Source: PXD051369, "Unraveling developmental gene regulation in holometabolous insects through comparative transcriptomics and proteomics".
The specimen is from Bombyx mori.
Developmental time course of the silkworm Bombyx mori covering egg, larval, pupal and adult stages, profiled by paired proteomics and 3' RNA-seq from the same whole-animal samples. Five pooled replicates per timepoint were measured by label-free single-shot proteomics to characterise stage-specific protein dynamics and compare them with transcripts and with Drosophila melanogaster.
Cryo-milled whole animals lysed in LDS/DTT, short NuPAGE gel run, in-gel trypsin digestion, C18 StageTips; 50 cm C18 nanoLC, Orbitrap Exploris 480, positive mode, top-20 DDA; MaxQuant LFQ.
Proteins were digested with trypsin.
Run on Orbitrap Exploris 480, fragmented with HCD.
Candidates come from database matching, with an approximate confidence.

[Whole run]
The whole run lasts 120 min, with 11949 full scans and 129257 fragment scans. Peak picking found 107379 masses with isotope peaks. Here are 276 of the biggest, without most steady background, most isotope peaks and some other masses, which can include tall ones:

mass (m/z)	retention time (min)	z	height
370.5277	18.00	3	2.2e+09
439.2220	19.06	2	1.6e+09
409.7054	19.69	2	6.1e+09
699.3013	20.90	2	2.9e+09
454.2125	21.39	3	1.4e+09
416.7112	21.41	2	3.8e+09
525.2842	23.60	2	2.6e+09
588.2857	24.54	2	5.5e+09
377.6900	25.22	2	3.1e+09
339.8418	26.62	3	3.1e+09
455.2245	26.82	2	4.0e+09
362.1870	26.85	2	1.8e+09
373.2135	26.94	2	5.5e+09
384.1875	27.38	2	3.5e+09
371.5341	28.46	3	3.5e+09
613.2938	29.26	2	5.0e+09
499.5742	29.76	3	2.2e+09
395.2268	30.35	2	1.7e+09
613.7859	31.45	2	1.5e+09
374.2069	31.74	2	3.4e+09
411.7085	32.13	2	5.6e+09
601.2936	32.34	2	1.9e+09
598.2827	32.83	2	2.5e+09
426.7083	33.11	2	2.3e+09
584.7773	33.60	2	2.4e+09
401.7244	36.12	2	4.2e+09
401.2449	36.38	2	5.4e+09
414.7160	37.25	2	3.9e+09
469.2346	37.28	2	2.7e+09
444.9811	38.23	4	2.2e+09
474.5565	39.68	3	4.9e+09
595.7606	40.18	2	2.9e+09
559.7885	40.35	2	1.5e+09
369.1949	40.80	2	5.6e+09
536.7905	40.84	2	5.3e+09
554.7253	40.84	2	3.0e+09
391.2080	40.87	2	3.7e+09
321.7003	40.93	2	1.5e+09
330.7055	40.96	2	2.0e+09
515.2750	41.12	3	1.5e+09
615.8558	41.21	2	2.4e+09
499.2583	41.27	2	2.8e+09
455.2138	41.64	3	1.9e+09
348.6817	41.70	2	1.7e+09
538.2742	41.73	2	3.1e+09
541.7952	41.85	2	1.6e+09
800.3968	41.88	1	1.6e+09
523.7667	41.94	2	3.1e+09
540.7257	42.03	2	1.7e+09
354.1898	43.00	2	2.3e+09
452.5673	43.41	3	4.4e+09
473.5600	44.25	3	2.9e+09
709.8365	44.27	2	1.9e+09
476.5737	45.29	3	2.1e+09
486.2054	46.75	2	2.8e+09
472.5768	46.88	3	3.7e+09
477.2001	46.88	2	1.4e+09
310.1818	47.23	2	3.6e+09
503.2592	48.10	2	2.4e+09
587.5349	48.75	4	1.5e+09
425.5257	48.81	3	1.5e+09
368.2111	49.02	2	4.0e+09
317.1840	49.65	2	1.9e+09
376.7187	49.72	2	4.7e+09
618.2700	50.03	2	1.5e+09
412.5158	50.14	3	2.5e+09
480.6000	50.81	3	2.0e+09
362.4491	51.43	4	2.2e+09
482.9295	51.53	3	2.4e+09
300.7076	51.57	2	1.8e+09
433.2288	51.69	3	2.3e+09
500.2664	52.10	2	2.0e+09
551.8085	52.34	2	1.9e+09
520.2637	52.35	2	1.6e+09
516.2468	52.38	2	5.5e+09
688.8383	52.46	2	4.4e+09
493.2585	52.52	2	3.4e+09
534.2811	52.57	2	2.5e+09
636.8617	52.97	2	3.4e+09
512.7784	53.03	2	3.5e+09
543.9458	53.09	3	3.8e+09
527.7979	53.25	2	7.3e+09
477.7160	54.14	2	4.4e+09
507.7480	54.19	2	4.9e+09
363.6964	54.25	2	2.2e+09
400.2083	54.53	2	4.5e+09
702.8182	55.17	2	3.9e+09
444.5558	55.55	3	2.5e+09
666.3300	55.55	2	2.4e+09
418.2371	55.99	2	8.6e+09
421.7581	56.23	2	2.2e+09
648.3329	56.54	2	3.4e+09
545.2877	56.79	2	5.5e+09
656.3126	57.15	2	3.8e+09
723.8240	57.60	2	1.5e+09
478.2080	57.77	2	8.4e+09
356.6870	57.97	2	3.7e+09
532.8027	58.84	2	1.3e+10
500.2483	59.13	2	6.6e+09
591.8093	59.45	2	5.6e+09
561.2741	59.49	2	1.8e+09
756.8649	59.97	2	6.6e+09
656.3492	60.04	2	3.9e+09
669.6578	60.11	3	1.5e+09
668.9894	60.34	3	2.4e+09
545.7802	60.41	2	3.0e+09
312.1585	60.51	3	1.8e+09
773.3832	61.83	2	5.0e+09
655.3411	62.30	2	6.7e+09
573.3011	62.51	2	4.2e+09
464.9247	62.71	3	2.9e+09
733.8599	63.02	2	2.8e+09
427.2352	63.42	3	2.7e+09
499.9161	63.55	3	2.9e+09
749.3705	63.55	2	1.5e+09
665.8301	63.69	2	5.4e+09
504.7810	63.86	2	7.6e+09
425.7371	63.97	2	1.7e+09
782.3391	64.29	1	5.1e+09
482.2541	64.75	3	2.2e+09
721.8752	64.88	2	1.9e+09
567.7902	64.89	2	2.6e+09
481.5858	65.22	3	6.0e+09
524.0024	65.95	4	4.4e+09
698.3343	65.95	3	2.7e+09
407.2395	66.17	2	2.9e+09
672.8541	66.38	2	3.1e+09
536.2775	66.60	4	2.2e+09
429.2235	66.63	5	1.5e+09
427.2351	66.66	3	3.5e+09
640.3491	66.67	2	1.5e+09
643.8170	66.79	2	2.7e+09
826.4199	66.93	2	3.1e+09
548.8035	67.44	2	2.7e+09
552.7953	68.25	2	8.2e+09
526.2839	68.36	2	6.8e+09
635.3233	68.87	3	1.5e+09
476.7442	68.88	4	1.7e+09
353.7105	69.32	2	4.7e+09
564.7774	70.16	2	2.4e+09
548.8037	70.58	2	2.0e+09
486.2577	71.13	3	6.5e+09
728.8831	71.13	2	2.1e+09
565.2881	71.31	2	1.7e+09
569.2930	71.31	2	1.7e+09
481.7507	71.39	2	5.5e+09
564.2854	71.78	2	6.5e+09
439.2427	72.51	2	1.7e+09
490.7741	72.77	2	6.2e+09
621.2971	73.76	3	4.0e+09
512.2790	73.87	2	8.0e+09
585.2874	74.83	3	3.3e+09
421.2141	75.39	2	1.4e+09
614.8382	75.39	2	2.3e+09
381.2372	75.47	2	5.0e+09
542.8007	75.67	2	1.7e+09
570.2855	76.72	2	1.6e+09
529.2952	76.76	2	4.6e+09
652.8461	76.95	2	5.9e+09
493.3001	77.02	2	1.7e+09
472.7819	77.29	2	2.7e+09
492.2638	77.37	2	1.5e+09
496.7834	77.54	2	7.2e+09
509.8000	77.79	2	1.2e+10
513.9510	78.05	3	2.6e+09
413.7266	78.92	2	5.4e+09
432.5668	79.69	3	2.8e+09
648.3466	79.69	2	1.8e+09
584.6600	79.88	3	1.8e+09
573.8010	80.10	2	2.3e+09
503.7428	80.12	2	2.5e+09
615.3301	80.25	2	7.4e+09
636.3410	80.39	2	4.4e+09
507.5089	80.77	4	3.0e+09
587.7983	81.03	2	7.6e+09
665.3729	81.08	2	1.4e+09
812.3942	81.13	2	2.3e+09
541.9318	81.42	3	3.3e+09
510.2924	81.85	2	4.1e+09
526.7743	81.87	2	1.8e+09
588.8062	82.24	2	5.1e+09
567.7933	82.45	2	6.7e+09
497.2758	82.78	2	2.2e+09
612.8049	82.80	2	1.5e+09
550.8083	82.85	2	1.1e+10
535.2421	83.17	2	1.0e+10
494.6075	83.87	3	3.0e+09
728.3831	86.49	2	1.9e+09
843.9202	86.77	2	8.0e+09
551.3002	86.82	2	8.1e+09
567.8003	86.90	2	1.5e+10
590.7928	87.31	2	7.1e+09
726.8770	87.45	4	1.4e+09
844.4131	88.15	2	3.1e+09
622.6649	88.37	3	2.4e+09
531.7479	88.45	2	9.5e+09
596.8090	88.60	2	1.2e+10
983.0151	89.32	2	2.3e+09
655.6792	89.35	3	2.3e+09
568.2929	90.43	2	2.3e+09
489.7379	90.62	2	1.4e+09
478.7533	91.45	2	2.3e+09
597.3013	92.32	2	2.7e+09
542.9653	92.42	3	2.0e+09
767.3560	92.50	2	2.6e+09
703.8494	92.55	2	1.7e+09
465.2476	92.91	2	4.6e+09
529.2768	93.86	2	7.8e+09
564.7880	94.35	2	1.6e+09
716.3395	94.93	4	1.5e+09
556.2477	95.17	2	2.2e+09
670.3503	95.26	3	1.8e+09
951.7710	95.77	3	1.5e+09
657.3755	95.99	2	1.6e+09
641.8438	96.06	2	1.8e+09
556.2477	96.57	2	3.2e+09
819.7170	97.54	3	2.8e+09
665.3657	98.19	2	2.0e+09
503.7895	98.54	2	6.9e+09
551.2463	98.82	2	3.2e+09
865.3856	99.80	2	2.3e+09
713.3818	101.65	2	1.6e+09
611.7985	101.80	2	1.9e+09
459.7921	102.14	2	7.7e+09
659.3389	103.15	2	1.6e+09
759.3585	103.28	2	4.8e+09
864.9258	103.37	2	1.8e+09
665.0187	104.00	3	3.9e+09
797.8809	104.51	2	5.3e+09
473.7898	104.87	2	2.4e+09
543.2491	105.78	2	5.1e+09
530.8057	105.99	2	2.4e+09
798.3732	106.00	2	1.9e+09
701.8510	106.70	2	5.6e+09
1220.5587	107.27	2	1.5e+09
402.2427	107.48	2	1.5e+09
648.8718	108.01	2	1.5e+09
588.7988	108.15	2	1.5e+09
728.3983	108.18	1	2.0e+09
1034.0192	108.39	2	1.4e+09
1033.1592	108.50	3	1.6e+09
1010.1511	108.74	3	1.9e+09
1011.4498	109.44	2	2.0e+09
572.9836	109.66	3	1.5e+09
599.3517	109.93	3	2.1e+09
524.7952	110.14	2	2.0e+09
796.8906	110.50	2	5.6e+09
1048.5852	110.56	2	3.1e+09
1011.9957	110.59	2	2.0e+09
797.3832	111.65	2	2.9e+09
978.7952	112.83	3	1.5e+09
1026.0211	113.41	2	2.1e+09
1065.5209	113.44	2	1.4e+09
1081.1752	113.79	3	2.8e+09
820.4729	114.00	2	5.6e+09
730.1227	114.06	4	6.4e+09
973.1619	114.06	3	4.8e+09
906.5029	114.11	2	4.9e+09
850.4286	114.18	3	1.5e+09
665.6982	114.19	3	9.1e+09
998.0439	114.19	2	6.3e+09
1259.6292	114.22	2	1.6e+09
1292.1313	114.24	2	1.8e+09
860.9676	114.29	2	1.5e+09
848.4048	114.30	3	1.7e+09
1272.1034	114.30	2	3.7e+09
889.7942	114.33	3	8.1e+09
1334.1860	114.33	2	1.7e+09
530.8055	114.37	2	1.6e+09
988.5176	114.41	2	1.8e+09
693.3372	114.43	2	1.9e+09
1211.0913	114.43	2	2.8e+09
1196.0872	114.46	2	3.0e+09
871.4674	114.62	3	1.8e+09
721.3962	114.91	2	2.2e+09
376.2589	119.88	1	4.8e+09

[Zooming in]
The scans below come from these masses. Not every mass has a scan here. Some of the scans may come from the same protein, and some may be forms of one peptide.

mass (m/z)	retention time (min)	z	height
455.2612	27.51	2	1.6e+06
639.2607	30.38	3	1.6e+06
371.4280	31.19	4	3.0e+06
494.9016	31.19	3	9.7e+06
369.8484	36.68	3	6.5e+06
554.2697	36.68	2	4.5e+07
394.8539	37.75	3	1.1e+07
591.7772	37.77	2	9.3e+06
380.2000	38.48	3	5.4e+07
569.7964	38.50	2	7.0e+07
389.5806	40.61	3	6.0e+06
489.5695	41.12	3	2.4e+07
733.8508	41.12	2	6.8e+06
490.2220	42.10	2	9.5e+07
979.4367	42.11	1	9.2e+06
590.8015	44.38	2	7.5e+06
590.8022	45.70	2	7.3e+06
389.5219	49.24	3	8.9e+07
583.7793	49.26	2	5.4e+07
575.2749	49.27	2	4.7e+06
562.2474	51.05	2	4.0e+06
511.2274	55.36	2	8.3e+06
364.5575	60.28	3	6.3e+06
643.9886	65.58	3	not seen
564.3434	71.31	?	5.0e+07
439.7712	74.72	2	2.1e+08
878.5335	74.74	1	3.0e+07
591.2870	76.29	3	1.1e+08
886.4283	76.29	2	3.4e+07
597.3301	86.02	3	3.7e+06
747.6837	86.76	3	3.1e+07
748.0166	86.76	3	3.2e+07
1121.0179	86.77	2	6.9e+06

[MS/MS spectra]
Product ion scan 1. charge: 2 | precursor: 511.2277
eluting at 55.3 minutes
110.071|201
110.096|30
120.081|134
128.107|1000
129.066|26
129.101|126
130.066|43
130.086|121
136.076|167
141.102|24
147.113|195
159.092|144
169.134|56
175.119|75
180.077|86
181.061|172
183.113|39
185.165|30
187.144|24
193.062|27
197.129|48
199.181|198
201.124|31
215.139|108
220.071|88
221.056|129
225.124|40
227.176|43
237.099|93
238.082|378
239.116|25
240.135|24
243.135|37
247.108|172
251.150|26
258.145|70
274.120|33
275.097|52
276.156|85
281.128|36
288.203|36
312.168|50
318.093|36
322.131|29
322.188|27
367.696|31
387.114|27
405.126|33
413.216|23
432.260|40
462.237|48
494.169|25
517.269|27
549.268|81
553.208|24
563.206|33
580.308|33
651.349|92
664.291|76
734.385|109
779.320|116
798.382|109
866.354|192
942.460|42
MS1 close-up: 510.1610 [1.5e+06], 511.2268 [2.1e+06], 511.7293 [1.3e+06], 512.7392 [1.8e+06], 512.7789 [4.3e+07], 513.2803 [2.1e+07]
Fragment annotation: a1 at 128.107, y1 at 147.113, y7 at 866.354, imm. W at 159.092, y1-H2O at 129.101, y1-NH3 at 130.086, y6 at 779.320, a2 at 215.139, y2 at 276.156, y4 at 549.268, y5 at 664.291, y2-H2O at 258.145, y3 at 462.237, b2-H2O at 225.124, b2 at 243.135, internal-SDD at 318.093, internal-SW at 274.120, internal-SDDS at 405.126
Top hit: (+42.01)-LSDDSWEK (fairly high)
Source protein: Ferritin (732949, Q1HQ02)

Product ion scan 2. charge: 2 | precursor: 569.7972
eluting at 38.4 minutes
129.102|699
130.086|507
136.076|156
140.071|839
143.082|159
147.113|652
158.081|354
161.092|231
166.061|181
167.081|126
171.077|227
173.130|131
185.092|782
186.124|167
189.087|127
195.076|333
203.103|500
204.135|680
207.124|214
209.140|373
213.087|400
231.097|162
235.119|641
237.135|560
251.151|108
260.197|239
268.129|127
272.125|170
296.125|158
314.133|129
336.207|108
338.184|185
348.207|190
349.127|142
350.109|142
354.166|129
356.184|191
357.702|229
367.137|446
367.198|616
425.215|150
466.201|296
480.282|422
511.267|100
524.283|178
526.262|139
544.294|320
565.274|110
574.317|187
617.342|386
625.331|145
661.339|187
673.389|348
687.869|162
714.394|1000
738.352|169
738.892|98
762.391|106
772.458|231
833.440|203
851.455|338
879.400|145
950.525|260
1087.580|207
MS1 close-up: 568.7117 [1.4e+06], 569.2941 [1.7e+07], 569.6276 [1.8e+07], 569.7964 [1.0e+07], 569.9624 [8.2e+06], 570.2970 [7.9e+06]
Fragment annotation: y1-H2O at 129.102, y1 at 147.113, y1-NH3 at 130.086, b3 at 367.137, y6 at 673.389, b4 at 466.201, y2 at 260.197, y7 at 772.458, y5 at 574.317, b8 at 879.400, b3-NH3 at 350.109, b3-H2O at 349.127, b5 at 565.274
Top hit: DNHVVANELK (high)
Source protein: Ferritin (732949, Q1HQ02)

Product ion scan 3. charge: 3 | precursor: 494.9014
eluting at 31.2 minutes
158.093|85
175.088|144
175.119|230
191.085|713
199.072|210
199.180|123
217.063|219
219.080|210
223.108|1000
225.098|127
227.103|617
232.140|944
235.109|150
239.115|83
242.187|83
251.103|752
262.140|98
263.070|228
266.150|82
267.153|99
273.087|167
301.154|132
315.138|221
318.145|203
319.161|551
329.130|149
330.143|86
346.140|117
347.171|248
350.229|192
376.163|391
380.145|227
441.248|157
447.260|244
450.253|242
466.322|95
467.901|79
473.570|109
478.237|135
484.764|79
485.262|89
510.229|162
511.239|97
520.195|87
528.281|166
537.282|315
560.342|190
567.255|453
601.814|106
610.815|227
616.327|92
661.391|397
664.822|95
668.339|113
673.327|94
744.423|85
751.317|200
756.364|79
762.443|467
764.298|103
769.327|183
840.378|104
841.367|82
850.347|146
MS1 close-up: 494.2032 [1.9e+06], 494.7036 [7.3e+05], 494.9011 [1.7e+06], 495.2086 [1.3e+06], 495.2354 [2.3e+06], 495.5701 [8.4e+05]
Fragment annotation: y3 at 319.161, y7 at 762.443, y6 at 661.391, y10++ at 537.282, y4 at 447.260, y8++ at 450.253, b2 at 263.070, y11++ at 610.815, b2-CH4SO at 199.072, y5 at 560.342, y10-H2O++ at 528.281, y8-H2O++ at 441.248, y3-H2O at 301.154, b3-CH4SO at 346.140, y12++ at 668.339, prec-CH4SO+++ at 473.570, y11-H2O++ at 601.814, y2 at 262.140, y9-NH3++ at 485.262, y7-H2O at 744.423, y9-H2O++ at 484.764
Top hit: M(+15.99)DFSSHTTLKGDK (high)
Source protein: Ferritin (732949, Q1HQ02)

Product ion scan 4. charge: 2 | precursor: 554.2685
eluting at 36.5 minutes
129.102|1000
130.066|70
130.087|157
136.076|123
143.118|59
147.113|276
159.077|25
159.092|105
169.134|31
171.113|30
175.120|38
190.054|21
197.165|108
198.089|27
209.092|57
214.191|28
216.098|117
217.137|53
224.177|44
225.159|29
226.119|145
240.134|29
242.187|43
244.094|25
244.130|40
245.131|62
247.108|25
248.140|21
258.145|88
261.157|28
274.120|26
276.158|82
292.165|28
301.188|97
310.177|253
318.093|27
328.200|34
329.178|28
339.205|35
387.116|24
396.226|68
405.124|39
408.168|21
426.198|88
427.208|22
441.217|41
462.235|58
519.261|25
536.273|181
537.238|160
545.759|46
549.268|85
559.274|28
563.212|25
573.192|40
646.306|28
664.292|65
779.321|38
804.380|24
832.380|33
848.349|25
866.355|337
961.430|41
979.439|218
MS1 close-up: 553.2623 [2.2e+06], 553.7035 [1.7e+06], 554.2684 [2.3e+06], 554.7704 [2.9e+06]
Against scan 1, the neutral mass is about 86.08 Da heavier. Recurring here: scan 1's y1, y2, y3, y4, y5, y6 and y7.
Fragment annotation: y1-H2O at 129.102, y7 at 866.355, y1 at 147.113, y8 at 979.439, y1-NH3 at 130.087, imm. W at 159.092, y2-H2O at 258.145, y4 at 549.268, y2 at 276.158, y5 at 664.292, y3 at 462.235, prec-NH3++ at 545.759, b2-H2O at 224.177, b2 at 242.187, b8 at 961.430, internal-SDDS at 405.124, y6 at 779.321, b7 at 832.380, b2-NH3 at 225.159, b5 at 559.274, b6 at 646.306, a2 at 214.191, internal-SDD at 318.093, y7-H2O at 848.349
Top hit: KLSDDSWEK (high)
Source protein: Ferritin (732949, Q1HQ02)

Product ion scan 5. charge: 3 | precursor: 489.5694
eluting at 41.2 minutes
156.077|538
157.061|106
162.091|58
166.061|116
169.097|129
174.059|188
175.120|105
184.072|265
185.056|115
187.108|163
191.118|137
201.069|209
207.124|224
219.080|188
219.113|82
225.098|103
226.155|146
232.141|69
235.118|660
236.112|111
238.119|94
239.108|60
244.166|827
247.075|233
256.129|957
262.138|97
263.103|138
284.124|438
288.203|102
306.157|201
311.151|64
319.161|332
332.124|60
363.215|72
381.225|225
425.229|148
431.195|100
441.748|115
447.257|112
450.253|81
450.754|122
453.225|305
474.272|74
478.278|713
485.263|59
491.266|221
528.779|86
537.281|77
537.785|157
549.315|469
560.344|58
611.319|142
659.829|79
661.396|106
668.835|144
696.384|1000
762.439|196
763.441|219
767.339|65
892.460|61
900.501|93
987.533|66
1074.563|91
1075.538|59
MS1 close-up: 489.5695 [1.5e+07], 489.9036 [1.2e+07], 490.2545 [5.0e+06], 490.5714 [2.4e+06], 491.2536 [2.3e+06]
Relative to scan 3, this peptide measures about 16.00 Da lighter. Recurring here: that scan's y2, y3, y4, y5, y6, y7, y8++ and y10++. Moved by the same mass: that scan's b2 to 247.075.
Fragment annotation: y3 at 319.161, b2 at 247.075, y7 at 762.439, a2 at 219.080, y4 at 447.257, y6 at 661.396, y2 at 262.138, y10-NH3++ at 528.779, y8++ at 450.253, y12-NH3++ at 659.829, y10++ at 537.281, y9-NH3++ at 485.263, y5 at 560.344
Top hit: MDFSSHTTLKGDK (fairly high)
Source protein: Ferritin (732949, Q1HQ02)

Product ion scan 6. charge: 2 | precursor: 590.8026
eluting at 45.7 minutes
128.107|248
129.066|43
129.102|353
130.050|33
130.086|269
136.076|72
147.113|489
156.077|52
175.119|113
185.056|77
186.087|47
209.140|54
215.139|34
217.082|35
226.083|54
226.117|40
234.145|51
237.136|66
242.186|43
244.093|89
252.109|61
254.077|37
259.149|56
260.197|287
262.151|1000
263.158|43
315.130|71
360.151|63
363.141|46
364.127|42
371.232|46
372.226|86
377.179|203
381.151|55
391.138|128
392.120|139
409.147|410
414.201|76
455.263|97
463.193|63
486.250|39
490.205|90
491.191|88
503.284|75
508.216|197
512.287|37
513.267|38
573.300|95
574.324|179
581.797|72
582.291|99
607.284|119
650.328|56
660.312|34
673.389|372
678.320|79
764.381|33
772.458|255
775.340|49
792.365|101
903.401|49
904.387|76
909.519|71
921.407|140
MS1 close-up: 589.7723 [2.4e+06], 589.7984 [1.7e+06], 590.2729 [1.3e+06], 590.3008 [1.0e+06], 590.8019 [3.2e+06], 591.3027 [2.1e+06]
Against scan 2, the neutral mass is about 42.01 Da heavier. The peaks in common include that scan's y1, y2, y5, y6 and y7. Shifted by that mass: that scan's b3 to 409.147, b4 to 508.216, b5 to 607.284, b8 to 921.407.
Fragment annotation: y1 at 147.113, b3 at 409.147, y6 at 673.389, y1-H2O at 129.102, y2 at 260.197, y1-NH3 at 130.086, y7 at 772.458, b4 at 508.216, y5 at 574.324, b8 at 921.407, b3-NH3 at 392.120, b3-H2O at 391.138, b5 at 607.284, b7 at 792.365, prec-NH3++ at 582.291, y8++ at 455.263, b4-H2O at 490.205, a2 at 244.093, b4-NH3 at 491.191, b6 at 678.320, internal-VANE at 414.201, b8-NH3 at 904.387, y4 at 503.284, prec-H2O++ at 581.797, y8 at 909.519, internal-ANE at 315.130, internal-HV at 237.136, internal-NH at 252.109, a6 at 650.328, a3 at 381.151, internal-HV-CO at 209.140, b8-H2O at 903.401, b7-NH3 at 775.340, internal-AN at 186.087, y3-H2O at 371.232, y2-H2O at 242.186, b2-H2O at 254.077, y9++ at 512.287, b6-H2O at 660.312, a1 at 130.050
Top hit: (+42.01)-DNHVVANELK (medium)
Source protein: Ferritin (732949, Q1HQ02), if the peptide is right

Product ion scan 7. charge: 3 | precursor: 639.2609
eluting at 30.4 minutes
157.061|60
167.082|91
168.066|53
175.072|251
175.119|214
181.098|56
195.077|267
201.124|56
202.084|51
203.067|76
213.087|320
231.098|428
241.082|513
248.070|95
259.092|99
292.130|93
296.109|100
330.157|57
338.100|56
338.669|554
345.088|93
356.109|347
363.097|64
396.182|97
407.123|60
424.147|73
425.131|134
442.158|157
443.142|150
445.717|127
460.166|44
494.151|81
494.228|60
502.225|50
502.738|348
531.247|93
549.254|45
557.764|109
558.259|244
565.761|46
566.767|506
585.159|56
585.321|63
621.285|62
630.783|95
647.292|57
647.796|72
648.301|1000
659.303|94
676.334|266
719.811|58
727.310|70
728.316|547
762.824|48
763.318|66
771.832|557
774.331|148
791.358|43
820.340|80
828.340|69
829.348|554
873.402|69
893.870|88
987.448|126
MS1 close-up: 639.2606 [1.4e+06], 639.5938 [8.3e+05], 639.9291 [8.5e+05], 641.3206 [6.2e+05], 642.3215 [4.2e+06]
Fragment annotation: y10++ at 648.301, y12++ at 771.832, y5++ at 338.669, y13++ at 829.348, y11++ at 728.316, b2-H2O at 241.082, y9++ at 566.767, a2 at 231.098, y8++ at 502.738, b3-H2O at 356.109, y5 at 676.334, internal-DS-CO at 175.072, y9-NH3++ at 558.259, y1 at 175.119, b4-H2O at 443.142, y6-NH3 at 774.331, y7++ at 445.717, y8-NH3 at 987.448, y9-H2O++ at 557.764, b2 at 259.092, y6++ at 396.182, internal-SC(+57.02) at 248.070, y5-NH3 at 659.303, y4-NH3 at 531.247, internal-YQ at 292.130, internal-DSC(+57.02)-H2O at 345.088, y14++ at 893.870, y13-H2O++ at 820.340, internal-DS at 203.067, y7-NH3 at 873.402, y12-NH3++ at 763.318, internal-DSC(+57.02) at 363.097, y8-NH3++ at 494.228, y5-NH3++ at 330.157, y12-H2O++ at 762.824, y6 at 791.358
Top hit: EEDSC(+57.02)YQNVDQGC(+57.02)RR (high)
Source protein: Ferritin (732949, Q1HQ02)

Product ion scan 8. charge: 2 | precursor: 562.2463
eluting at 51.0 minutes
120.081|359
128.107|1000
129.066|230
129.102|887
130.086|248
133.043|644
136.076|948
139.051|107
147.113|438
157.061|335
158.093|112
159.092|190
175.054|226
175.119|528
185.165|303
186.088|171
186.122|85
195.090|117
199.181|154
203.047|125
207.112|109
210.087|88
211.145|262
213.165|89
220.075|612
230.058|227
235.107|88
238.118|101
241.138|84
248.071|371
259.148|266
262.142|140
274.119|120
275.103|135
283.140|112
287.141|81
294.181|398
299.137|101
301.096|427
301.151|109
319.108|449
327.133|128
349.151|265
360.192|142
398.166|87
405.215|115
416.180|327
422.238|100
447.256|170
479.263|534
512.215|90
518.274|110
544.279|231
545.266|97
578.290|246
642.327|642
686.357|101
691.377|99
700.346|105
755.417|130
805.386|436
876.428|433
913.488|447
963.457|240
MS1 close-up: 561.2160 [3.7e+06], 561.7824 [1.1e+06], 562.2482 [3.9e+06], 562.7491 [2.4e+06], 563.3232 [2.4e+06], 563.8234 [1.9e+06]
Fragment annotation: imm. Y at 136.076, y1-H2O at 129.102, a1 at 133.043, y5 at 642.327, a2 at 220.075, y4 at 479.263, b3 at 319.108, y1 at 147.113, y6 at 805.386, y7 at 876.428, b3-H2O at 301.096, y2 at 294.181, b2 at 248.071, imm. F at 120.081, internal-YGQ at 349.151, y1-NH3 at 130.086, y8 at 963.457, b2-H2O at 230.058, internal-GQ at 186.088, internal-YY at 327.133, y3-NH3 at 405.215, internal-GQ-CO at 158.093, internal-AY-CO at 207.112, y3 at 422.238, internal-YYGQ at 512.215, internal-AY at 235.107
Top hit: C(+57.02)SAYYGQFK (high)
Source protein: Ferritin (732949, Q1HQ02)

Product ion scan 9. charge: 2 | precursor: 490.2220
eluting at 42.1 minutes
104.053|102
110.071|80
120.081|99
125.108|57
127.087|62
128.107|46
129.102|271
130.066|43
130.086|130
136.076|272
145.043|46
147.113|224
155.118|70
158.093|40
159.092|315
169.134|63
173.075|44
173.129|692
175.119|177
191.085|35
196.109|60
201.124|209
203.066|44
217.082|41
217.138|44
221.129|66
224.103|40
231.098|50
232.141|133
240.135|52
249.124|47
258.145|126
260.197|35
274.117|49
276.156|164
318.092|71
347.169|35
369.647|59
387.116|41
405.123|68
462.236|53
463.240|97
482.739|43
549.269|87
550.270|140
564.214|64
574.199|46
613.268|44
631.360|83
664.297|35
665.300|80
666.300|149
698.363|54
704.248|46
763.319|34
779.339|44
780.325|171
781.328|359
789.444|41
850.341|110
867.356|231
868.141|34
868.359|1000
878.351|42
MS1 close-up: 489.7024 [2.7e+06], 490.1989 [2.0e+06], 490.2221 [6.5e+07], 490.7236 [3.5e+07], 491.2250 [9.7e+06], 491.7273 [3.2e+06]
Against scan 1, the neutral mass is about 42.01 Da lighter. Recurring here: scan 1's y1, y2, y3, y4 and y5. Shifted by that mass: scan 1's b2 to 201.124.
Fragment annotation: a2 at 173.129, imm. W at 159.092, y1-H2O at 129.102, y1 at 147.113, b2 at 201.124, y2 at 276.156, y1-NH3 at 130.086, y2-H2O at 258.145, y4 at 549.269, internal-SDD at 318.092, internal-SDDS at 405.123, y3 at 462.236, y5 at 664.297
Top hit: LSDDSWEK (high)
Source protein: Ferritin (732949, Q1HQ02)

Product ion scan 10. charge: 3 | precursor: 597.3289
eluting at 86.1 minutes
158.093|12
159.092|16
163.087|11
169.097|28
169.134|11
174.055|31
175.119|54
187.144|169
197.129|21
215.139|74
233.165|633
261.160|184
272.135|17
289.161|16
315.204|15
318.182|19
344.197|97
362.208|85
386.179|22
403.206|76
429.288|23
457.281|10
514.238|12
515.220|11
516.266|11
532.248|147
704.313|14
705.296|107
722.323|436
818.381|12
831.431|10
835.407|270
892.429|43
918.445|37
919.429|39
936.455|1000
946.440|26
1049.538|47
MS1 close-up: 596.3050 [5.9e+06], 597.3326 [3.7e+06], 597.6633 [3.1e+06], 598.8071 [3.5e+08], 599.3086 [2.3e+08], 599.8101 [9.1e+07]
Fragment annotation: none made
Top hit: unidentified

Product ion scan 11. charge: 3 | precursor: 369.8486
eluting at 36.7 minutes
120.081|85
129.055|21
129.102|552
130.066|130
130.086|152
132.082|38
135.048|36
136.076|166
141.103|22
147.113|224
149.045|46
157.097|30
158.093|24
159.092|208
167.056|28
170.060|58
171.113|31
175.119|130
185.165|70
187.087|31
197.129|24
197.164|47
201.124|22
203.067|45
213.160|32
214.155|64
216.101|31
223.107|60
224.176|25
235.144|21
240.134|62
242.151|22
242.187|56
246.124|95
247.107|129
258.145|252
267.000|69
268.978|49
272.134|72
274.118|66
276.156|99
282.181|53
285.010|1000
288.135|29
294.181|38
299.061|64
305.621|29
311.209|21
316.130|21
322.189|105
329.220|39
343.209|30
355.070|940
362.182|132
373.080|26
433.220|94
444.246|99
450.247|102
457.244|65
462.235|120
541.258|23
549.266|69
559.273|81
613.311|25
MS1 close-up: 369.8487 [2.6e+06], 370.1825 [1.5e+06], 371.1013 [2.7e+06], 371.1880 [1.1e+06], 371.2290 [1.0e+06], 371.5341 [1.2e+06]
The same neutral mass as scan 4, in a different charge state and at about the same time. The peaks in common include that scan's b2, b5, y1, y2, y3 and y4.
Fragment annotation: y1-H2O at 129.102, y2-H2O at 258.145, y1 at 147.113, imm. W at 159.092, y1-NH3 at 130.086, y2-NH3++ at 130.066, y3 at 462.235, b4 at 444.246, y2 at 276.156, b5 at 559.273, y4 at 549.266, y3-NH3++ at 223.107, b2 at 242.187, b3 at 329.220, b2-H2O at 224.176, b5-H2O at 541.258, b3-H2O at 311.209
Top hit: KLSDDSWEK (high)
Source protein: Ferritin (732949, Q1HQ02)

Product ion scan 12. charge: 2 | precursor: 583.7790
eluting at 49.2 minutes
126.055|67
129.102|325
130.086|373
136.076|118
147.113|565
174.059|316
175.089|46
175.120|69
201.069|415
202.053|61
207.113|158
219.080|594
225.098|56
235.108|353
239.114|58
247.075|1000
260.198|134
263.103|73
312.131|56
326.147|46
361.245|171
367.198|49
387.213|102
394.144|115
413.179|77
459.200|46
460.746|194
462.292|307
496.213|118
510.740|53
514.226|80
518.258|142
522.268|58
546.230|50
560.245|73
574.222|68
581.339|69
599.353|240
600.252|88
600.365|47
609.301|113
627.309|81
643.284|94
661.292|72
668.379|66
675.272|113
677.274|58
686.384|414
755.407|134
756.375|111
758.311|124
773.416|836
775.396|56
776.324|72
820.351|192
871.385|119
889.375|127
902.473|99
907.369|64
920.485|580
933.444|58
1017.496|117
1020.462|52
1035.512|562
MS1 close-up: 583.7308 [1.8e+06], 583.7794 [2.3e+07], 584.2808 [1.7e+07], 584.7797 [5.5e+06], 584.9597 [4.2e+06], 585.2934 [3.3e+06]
Relative to scan 5, this peptide measures about 300.14 Da lighter. Shared peaks include that scan's b2. Shifted by that mass, divided by the ion's charge: scan 5's y4 to 147.113 (y1 here), y5 to 260.198 (y2 here), y6 to 361.245 (y3 here), y7 to 462.292 (y4 here), y10++ to 387.213 (y7++ here).
Fragment annotation: b2 at 247.075, y7 at 773.416, a2 at 219.080, y8 at 920.485, y1 at 147.113, y9 at 1035.512, y6 at 686.384, y1-NH3 at 130.086, internal-FS at 235.108, y1-H2O at 129.102, y4 at 462.292, y5 at 599.353, y8++ at 460.746, y3 at 361.245, internal-FS-CO at 207.113, y9++ at 518.258, y2 at 260.198, y7-H2O at 755.407, y9-H2O at 1017.496, b3 at 394.144, y7++ at 387.213, y8-H2O at 902.473, internal-SSHT at 413.179, internal-DF at 263.103, y5-H2O at 581.339, y6-H2O at 668.379, b8 at 907.369, internal-HT at 239.114, internal-SH at 225.098, internal-SSH at 312.131, internal-FSSH at 459.200, internal-SHT at 326.147
Top hit: MDFSSHTTLK (high)
Source protein: Ferritin (732949, Q1HQ02)

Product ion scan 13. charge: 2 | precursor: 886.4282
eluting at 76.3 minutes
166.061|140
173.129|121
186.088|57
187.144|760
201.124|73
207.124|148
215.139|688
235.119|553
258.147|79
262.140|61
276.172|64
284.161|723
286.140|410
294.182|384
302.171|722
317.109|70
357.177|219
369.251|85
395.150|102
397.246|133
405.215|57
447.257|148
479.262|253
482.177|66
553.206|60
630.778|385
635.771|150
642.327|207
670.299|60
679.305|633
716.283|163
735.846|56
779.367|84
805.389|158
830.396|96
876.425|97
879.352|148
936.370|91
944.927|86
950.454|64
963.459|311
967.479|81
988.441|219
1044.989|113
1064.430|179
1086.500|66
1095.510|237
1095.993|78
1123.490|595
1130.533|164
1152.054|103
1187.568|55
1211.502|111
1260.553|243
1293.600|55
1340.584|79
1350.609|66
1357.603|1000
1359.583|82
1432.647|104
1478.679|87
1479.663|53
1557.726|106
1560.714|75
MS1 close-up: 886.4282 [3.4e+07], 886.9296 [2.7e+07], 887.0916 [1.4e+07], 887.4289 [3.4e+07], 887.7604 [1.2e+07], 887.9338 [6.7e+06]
Relative to scan 8, this peptide measures about 648.36 Da heavier. Recurring here: that scan's y2, y4, y5, y6, y7 and y8.
Fragment annotation: y11 at 1357.603, a2 at 187.144, b3-H2O at 284.161, b3 at 302.171, b2 at 215.139, y11++ at 679.305, y9 at 1123.490, internal-PH at 235.119, y10++ at 630.778, y2 at 294.182, y8 at 963.459, y4 at 479.262, y10 at 1260.553, y5 at 642.327, b10 at 1130.533, internal-PHC(+57.02)SAY at 716.283, y6 at 805.389, internal-PH-CO at 207.124, b4-H2O at 397.246, internal-LS-CO at 173.129, y13 at 1557.726, internal-PHC(+57.02) at 395.150, y7 at 876.425, b13 at 1478.679, y13++ at 779.367, y11-NH3 at 1340.584, internal-LS at 201.124, b12 at 1350.609, y2-H2O at 276.172, y11-H2O++ at 670.299, y3-NH3 at 405.215, internal-GQ at 186.088, y12++ at 735.846, b11 at 1293.600
Top hit: TLSLPHC(+57.02)SAYYGQFK (high)
Source protein: Ferritin (732949, Q1HQ02)

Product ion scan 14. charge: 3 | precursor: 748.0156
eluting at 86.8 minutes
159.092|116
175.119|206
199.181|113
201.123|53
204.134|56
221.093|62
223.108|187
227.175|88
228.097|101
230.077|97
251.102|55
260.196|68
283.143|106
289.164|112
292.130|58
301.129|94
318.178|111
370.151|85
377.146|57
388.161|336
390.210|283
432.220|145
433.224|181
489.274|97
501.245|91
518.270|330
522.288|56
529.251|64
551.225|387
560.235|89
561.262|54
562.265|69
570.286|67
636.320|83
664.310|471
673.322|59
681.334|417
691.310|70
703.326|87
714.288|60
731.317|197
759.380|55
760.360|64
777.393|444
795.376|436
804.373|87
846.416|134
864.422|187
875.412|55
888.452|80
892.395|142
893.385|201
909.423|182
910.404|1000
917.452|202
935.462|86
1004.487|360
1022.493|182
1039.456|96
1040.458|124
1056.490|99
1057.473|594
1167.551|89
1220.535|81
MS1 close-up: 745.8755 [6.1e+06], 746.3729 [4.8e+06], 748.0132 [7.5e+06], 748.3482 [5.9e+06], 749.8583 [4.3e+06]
Fragment annotation: y7 at 910.404, y8 at 1057.473, b5 at 664.310, b6 at 777.393, y6 at 795.376, y5 at 681.334, b4 at 551.225, b9-H2O at 1004.487, b3 at 388.161, y4 at 518.270, y3 at 390.210, y1 at 175.119, b8-H2O at 917.452, y7-NH3 at 893.385, a2 at 223.108, b7 at 864.422, b9 at 1022.493, y7-H2O at 892.395, y14++ at 846.416, y8-H2O 13C at 1040.458, internal-LL-CO at 199.181, y2 at 289.164, internal-N(+0.98)N at 230.077, y8-H2O at 1039.456, internal-YH at 301.129, y4-NH3 at 501.245, b10-H2O at 1167.551, internal-LL at 227.175, b8 at 935.462, b3-H2O at 370.151, y9 at 1220.535, internal-YQ at 292.130, internal-FN(+0.98)N at 377.146, b6-H2O at 759.380, b2 at 251.102, internal-LS at 201.123
Top hit: SYHYLLSASYFN(+0.98)NYQTNR (low); else SYHYLLSASYFNNYQTNR at M+1 (low)
Source protein: Ferritin (732949, Q1HQ02)

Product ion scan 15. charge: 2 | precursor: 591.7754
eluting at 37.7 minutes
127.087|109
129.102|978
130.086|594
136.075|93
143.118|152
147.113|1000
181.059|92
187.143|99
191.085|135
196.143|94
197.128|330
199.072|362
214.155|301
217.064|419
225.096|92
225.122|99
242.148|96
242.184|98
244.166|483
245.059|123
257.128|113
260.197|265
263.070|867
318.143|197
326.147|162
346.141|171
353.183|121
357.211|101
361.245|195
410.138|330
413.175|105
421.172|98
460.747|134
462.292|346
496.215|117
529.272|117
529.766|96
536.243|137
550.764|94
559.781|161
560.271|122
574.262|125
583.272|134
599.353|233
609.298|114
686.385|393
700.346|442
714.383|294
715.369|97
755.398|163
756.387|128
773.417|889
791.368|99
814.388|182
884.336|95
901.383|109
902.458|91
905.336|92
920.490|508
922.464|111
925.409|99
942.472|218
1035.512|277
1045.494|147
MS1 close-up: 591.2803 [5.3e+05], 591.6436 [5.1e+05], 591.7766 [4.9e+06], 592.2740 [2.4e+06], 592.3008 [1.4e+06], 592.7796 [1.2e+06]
Compared with scan 12, this peptide measures about 15.99 Da heavier. The peaks in common include scan 12's y3, y4, y5, y6, y7, y8, y8++ and y9. Shifted by that mass: that scan's b2 to 263.070, b3 to 410.138.
Fragment annotation: y1 at 147.113, y1-H2O at 129.102, y7 at 773.417, b2 at 263.070, y1-NH3 at 130.086, y8 at 920.490, y6 at 686.385, b2-CH4SO at 199.072, y4 at 462.292, b3 at 410.138, y9 at 1035.512, y2 at 260.197, y5 at 599.353, y3 at 361.245, b3-CH4SO at 346.141, internal-SHT at 326.147, prec-CH4SO++ at 559.781, y8++ at 460.747, y7-NH3 at 756.387, b2-H2O at 245.059, y2-H2O at 242.184
Top hit: M(+15.99)DFSSHTTLK (high)
Source protein: Ferritin (732949, Q1HQ02)

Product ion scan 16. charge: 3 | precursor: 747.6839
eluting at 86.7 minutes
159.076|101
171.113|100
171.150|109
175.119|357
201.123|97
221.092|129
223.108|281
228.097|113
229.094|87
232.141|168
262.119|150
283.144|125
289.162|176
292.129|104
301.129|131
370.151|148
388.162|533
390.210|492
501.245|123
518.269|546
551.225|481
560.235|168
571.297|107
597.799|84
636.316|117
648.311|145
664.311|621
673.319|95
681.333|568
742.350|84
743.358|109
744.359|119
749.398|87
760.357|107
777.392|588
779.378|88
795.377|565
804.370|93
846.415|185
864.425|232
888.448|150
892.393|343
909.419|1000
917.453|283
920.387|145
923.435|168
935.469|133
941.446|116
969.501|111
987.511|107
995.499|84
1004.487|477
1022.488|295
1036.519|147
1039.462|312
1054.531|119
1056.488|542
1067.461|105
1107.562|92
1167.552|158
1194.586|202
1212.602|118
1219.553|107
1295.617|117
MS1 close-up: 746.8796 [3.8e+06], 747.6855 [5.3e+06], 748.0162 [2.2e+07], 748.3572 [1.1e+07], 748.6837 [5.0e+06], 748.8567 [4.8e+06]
Fragment annotation: y7 at 909.419, b5 at 664.311, b6 at 777.392, y5 at 681.333, y6 at 795.377, y4 at 518.269, y8 at 1056.488, b3 at 388.162, y3 at 390.210, b4 at 551.225, b9-H2O at 1004.487, y1 at 175.119, y7-NH3 at 892.393, y8-NH3 at 1039.462, b9 at 1022.488, b8-H2O at 917.453, a2 at 223.108, b7 at 864.425, b7-H2O at 846.415, y2 at 289.162, b10-H2O at 1167.552, internal-FN at 262.119, b3-H2O at 370.151, b8 at 935.469, internal-YH at 301.129, y4-NH3 at 501.245, a5 at 636.316, y9 at 1219.553, internal-YQ at 292.129, internal-SA at 159.076, internal-LS at 201.123, a6 at 749.398, internal-NN at 229.094
Top hit: SYHYLLSASYFNNYQTNR (high)
Source protein: Ferritin (732949, Q1HQ02)

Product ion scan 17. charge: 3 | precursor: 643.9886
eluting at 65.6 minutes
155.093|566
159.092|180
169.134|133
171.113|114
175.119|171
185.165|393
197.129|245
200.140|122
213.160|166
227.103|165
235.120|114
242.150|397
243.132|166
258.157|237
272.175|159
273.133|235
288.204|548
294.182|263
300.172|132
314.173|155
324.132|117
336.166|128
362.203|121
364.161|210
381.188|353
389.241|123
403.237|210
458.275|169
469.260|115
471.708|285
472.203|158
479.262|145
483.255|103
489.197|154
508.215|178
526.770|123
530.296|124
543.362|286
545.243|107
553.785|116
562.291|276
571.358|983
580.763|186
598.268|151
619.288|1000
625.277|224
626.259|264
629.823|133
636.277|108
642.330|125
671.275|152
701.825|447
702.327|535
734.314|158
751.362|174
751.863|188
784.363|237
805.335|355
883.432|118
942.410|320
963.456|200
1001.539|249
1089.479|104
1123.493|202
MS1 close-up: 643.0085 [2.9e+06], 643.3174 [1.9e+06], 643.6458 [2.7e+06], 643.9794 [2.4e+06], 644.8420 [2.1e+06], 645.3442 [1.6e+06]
Fragment annotation: b5 at 571.358, a5 at 543.362, b10++ at 562.291, y2 at 294.182, b2 at 258.157, b7++ at 403.237, y9 at 1123.493, y8 at 963.456, b4 at 458.275, y4 at 479.262, y5 at 642.330, b9++ at 526.770, b8++ at 483.255
Top hit: RTLSLPHC(+57.02)SAYYGQFK at M+2 (high)
Source protein: Ferritin (732949, Q1HQ02)

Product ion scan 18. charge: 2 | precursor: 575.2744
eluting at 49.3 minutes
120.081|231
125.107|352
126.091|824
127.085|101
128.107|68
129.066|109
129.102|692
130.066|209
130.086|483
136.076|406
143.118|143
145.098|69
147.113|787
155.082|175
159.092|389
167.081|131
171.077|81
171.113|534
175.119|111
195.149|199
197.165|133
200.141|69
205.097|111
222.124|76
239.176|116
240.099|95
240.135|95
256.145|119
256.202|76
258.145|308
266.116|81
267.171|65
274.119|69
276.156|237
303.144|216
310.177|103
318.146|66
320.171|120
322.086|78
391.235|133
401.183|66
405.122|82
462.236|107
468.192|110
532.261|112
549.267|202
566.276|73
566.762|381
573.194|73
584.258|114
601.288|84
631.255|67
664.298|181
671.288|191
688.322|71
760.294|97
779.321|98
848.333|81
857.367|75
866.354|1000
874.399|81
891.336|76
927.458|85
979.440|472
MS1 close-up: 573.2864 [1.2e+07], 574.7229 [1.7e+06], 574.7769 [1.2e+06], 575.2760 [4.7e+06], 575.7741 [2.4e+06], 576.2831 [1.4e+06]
Against scan 11, the neutral mass is about 42.01 Da heavier. Shared peaks include that scan's y1, y2, y3 and y4. Moved by the same mass: scan 11's b5 to 601.288.
Fragment annotation: y7 at 866.354, y1 at 147.113, y1-H2O at 129.102, b1 at 171.113, y1-NH3 at 130.086, y8 at 979.440, imm. W at 159.092, prec-NH3++ at 566.762, y2-H2O at 258.145, y2 at 276.156, y4 at 549.267, b6-NH3 at 671.288, y5 at 664.298, a1 at 143.118, b5-NH3 at 584.258, y3 at 462.236, y6 at 779.321, b5 at 601.288, b7 at 874.399, a2 at 256.202, b7-NH3 at 857.367, prec-H2O++ at 566.276, b6 at 688.322, internal-SW at 274.119, b2-NH3 at 267.171
Top hit: (+42.01)-KLSDDSWEK (fairly high)
Source protein: Ferritin (732949, Q1HQ02)

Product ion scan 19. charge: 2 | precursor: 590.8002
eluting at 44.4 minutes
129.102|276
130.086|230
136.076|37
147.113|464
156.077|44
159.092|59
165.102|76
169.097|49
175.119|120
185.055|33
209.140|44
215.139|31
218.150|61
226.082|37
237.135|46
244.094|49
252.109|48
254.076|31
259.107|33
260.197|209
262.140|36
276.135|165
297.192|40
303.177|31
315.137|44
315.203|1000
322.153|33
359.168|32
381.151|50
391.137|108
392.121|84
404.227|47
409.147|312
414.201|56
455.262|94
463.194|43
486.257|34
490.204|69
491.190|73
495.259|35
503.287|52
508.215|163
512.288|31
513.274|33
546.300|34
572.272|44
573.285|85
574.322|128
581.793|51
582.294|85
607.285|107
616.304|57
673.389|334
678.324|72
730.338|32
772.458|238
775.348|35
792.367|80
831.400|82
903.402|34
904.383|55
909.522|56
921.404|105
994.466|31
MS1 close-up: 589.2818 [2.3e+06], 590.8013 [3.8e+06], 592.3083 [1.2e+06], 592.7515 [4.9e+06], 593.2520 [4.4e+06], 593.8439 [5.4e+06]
Against scan 2, this peptide measures about 42.01 Da heavier. Shared peaks include scan 2's y1, y2, y5, y6 and y7. Moved by the same mass: scan 2's b3 to 409.147, b4 to 508.215, b5 to 607.285, b8 to 921.404.
Fragment annotation: y1 at 147.113, y6 at 673.389, b3 at 409.147, y1-H2O at 129.102, y7 at 772.458, y1-NH3 at 130.086, y2 at 260.197, b4 at 508.215, y5 at 574.322, b3-H2O at 391.137, b5 at 607.285, b8 at 921.404, y8++ at 455.262, prec-NH3++ at 582.294, b3-NH3 at 392.121, b7 at 792.367, b4-NH3 at 491.190, b6 at 678.324, b4-H2O at 490.204, y8 at 909.522, internal-VANE at 414.201, b8-NH3 at 904.383, y4 at 503.287, prec-H2O++ at 581.793, a3 at 381.151, a2 at 244.094, internal-NH at 252.109, internal-HV at 237.135, internal-HV-CO at 209.140, b7-NH3 at 775.348, b8-H2O at 903.402, y4-NH3 at 486.257, b2-H2O at 254.076, y9++ at 512.288
Top hit: (+42.01)-DNHVVANELK (medium)
Source protein: Ferritin (732949, Q1HQ02), if the peptide is right

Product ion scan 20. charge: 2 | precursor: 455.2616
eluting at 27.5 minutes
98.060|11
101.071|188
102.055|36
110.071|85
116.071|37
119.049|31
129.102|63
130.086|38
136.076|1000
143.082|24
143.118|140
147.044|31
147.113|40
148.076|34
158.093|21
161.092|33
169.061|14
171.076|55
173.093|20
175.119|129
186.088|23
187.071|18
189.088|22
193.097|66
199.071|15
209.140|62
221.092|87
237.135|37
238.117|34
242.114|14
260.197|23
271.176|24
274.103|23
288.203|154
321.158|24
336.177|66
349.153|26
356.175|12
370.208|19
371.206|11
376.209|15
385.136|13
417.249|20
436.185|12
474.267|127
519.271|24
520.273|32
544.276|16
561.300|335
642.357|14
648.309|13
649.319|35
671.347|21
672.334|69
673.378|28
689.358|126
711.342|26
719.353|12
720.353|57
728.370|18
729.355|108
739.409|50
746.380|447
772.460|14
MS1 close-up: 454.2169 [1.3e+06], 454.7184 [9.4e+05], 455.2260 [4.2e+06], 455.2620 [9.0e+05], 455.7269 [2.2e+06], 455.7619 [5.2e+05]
Relative to scan 2, this peptide measures about 229.07 Da lighter. Shared peaks include scan 2's y1, y2 and y7. Moved by the same mass: that scan's b4 to 237.135 (b2 here).
Fragment annotation: b7-NH3 at 746.380, imm. H at 110.071, y1-H2O at 129.102, a2 at 209.140, y1 at 147.113, y1-NH3 at 130.086, b2 at 237.135, imm. E at 102.055, y2 at 260.197, y7 at 772.460
Top hit: HVVANELK (fairly high)
Source protein: Ferritin (732949, Q1HQ02)

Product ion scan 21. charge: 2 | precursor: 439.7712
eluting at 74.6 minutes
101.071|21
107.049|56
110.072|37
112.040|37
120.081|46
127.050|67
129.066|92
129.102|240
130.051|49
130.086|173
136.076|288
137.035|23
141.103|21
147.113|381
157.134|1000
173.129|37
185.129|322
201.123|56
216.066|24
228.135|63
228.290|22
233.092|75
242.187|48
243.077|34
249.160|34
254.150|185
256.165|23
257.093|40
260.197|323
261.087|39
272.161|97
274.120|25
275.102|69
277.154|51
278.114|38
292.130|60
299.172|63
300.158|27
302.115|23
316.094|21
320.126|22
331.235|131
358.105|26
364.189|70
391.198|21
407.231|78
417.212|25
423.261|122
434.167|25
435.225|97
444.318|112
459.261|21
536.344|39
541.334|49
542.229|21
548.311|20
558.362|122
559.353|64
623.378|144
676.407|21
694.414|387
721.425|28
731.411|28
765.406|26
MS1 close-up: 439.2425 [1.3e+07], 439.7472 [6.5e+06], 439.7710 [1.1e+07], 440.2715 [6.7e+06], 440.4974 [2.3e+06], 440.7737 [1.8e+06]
Fragment annotation: a2 at 157.134, y6 at 694.414, y1 at 147.113, y2 at 260.197, b2 at 185.129, imm. Y at 136.076, y1-H2O at 129.102, internal-LAS-H2O at 254.150, y1-NH3 at 130.086, y5 at 623.378, y3 at 423.261, internal-LAS at 272.161, internal-ASLY at 435.225, internal-SLY at 364.189, internal-SL at 201.123, internal-LY at 277.154, y2-H2O at 242.187, y4 at 536.344, internal-SL-CO at 173.129, internal-LY-CO at 249.160, b3 at 256.165, y6-H2O at 676.407
Top hit: ALASLYLK (high)
Source protein: Ferritin (732949, Q1HQ02)

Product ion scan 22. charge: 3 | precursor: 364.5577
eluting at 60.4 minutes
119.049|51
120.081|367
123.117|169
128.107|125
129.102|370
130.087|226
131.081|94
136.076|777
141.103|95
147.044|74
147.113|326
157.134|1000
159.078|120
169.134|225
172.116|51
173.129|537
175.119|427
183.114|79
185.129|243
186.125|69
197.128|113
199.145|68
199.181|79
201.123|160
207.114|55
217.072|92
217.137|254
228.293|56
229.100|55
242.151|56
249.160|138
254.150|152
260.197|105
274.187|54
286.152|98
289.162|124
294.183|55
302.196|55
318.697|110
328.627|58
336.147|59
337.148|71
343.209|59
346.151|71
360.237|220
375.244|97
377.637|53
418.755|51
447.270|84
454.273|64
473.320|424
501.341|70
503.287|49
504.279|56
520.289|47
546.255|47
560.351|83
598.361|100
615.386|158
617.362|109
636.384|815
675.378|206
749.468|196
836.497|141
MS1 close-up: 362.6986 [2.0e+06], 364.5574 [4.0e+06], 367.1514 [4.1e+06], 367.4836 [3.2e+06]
Against scan 21, the neutral mass is about 213.12 Da heavier. Recurring here: scan 21's b2. Moved by the same mass: that scan's y1 to 360.237 (y2 here), y2 to 473.320 (y3 here), y3 to 636.384 (y4 here), y4 to 749.468 (y5 here), y5 to 836.497 (y6 here).
Fragment annotation: a2 at 157.134, y4 at 636.384, imm. Y at 136.076, internal-SL-CO at 173.129, y1 at 175.119, y3 at 473.320, b2 at 185.129, y2 at 360.237, y5 at 749.468, internal-SL at 201.123, y6 at 836.497, internal-AS at 159.078, y4++ at 318.697, internal-AS-CO at 131.081, internal-SL-H2O at 183.114, y7++ at 454.273, y2-NH3 at 343.209, y6++ at 418.755
Top hit: ALASLYLK(+57.02)R (fairly high)
Source protein: Ferritin (732949, Q1HQ02)

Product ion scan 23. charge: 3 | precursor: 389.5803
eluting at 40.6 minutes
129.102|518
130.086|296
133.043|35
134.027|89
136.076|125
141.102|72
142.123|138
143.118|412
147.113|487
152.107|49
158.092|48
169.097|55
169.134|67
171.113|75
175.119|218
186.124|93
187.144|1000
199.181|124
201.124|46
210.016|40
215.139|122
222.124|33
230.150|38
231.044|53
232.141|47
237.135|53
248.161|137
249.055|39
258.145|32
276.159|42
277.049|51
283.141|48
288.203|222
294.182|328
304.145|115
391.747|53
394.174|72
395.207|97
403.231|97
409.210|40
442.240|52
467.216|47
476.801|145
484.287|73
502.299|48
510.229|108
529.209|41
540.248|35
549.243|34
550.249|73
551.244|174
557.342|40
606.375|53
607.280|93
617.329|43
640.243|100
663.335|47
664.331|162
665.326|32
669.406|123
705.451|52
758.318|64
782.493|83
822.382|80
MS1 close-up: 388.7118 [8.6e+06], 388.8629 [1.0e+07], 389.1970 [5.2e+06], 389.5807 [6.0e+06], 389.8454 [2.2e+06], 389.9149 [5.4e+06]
Fragment annotation: a2 at 187.144, y1-H2O at 129.102, y1 at 147.113, y1-NH3 at 130.086, y8++ at 476.801, y2 at 248.161, y5 at 669.406, b2 at 215.139, y6 at 782.493, y4 at 484.287, y6++ at 391.747, b9-NH3++ at 502.299, y2-H2O at 230.150
Top hit: TIGLIK(+57.02)HVTK (medium)
Source protein: Ferritin (732949, Q1HQ02), if the peptide is right

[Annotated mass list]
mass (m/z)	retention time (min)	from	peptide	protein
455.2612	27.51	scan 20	HVVANELK	Ferritin (Q1HQ02)
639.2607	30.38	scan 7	EEDSC(+57.02)YQNVDQGC(+57.02)RR	Ferritin (Q1HQ02)
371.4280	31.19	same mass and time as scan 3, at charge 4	M(+15.99)DFSSHTTLKGDK	Ferritin (Q1HQ02)
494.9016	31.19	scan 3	M(+15.99)DFSSHTTLKGDK	Ferritin (Q1HQ02)
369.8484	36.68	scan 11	KLSDDSWEK	Ferritin (Q1HQ02)
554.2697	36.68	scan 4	KLSDDSWEK	Ferritin (Q1HQ02)
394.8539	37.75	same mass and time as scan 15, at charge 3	M(+15.99)DFSSHTTLK	Ferritin (Q1HQ02)
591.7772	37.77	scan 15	M(+15.99)DFSSHTTLK	Ferritin (Q1HQ02)
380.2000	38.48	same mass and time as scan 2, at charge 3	DNHVVANELK	Ferritin (Q1HQ02)
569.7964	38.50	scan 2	DNHVVANELK	Ferritin (Q1HQ02)
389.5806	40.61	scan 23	TIGLIK(+57.02)HVTK (uncertain)	Ferritin (Q1HQ02), if the peptide is right
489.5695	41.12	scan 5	MDFSSHTTLKGDK	Ferritin (Q1HQ02)
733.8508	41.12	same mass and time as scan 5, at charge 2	MDFSSHTTLKGDK	Ferritin (Q1HQ02)
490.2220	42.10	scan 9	LSDDSWEK	Ferritin (Q1HQ02)
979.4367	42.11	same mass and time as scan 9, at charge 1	LSDDSWEK	Ferritin (Q1HQ02)
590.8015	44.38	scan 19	(+42.01)-DNHVVANELK (uncertain)	Ferritin (Q1HQ02), if the peptide is right
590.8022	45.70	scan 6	(+42.01)-DNHVVANELK (uncertain)	Ferritin (Q1HQ02), if the peptide is right
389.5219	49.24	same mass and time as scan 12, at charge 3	MDFSSHTTLK	Ferritin (Q1HQ02)
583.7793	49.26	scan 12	MDFSSHTTLK	Ferritin (Q1HQ02)
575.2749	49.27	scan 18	(+42.01)-KLSDDSWEK	Ferritin (Q1HQ02)
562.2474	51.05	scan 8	C(+57.02)SAYYGQFK	Ferritin (Q1HQ02)
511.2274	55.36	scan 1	(+42.01)-LSDDSWEK	Ferritin (Q1HQ02)
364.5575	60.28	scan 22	ALASLYLK(+57.02)R	Ferritin (Q1HQ02)
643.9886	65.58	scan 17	RTLSLPHC(+57.02)SAYYGQFK at M+2	Ferritin (Q1HQ02)
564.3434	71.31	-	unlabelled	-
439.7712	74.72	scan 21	ALASLYLK	Ferritin (Q1HQ02)
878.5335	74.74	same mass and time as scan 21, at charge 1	ALASLYLK	Ferritin (Q1HQ02)
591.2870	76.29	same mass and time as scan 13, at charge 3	TLSLPHC(+57.02)SAYYGQFK	Ferritin (Q1HQ02)
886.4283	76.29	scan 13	TLSLPHC(+57.02)SAYYGQFK	Ferritin (Q1HQ02)
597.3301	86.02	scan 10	unlabelled	-
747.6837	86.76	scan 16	SYHYLLSASYFNNYQTNR	Ferritin (Q1HQ02)
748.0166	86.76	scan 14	SYHYLLSASYFN(+0.98)NYQTNR (uncertain)	Ferritin (Q1HQ02)
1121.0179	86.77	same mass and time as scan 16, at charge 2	SYHYLLSASYFNNYQTNR	Ferritin (Q1HQ02)

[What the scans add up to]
- Scans 1, 2, 3, 4, 5, 7, 8, 9, 11, 12, 13, 14, 15, 16, 17, 18, 20, 21 and 22: 13 peptides of Ferritin (732949, Q1HQ02). These scans cover residues 18-84, 93-101 and 116-128 of its 229 residues. Scans 6, 19 and 23 may belong here too.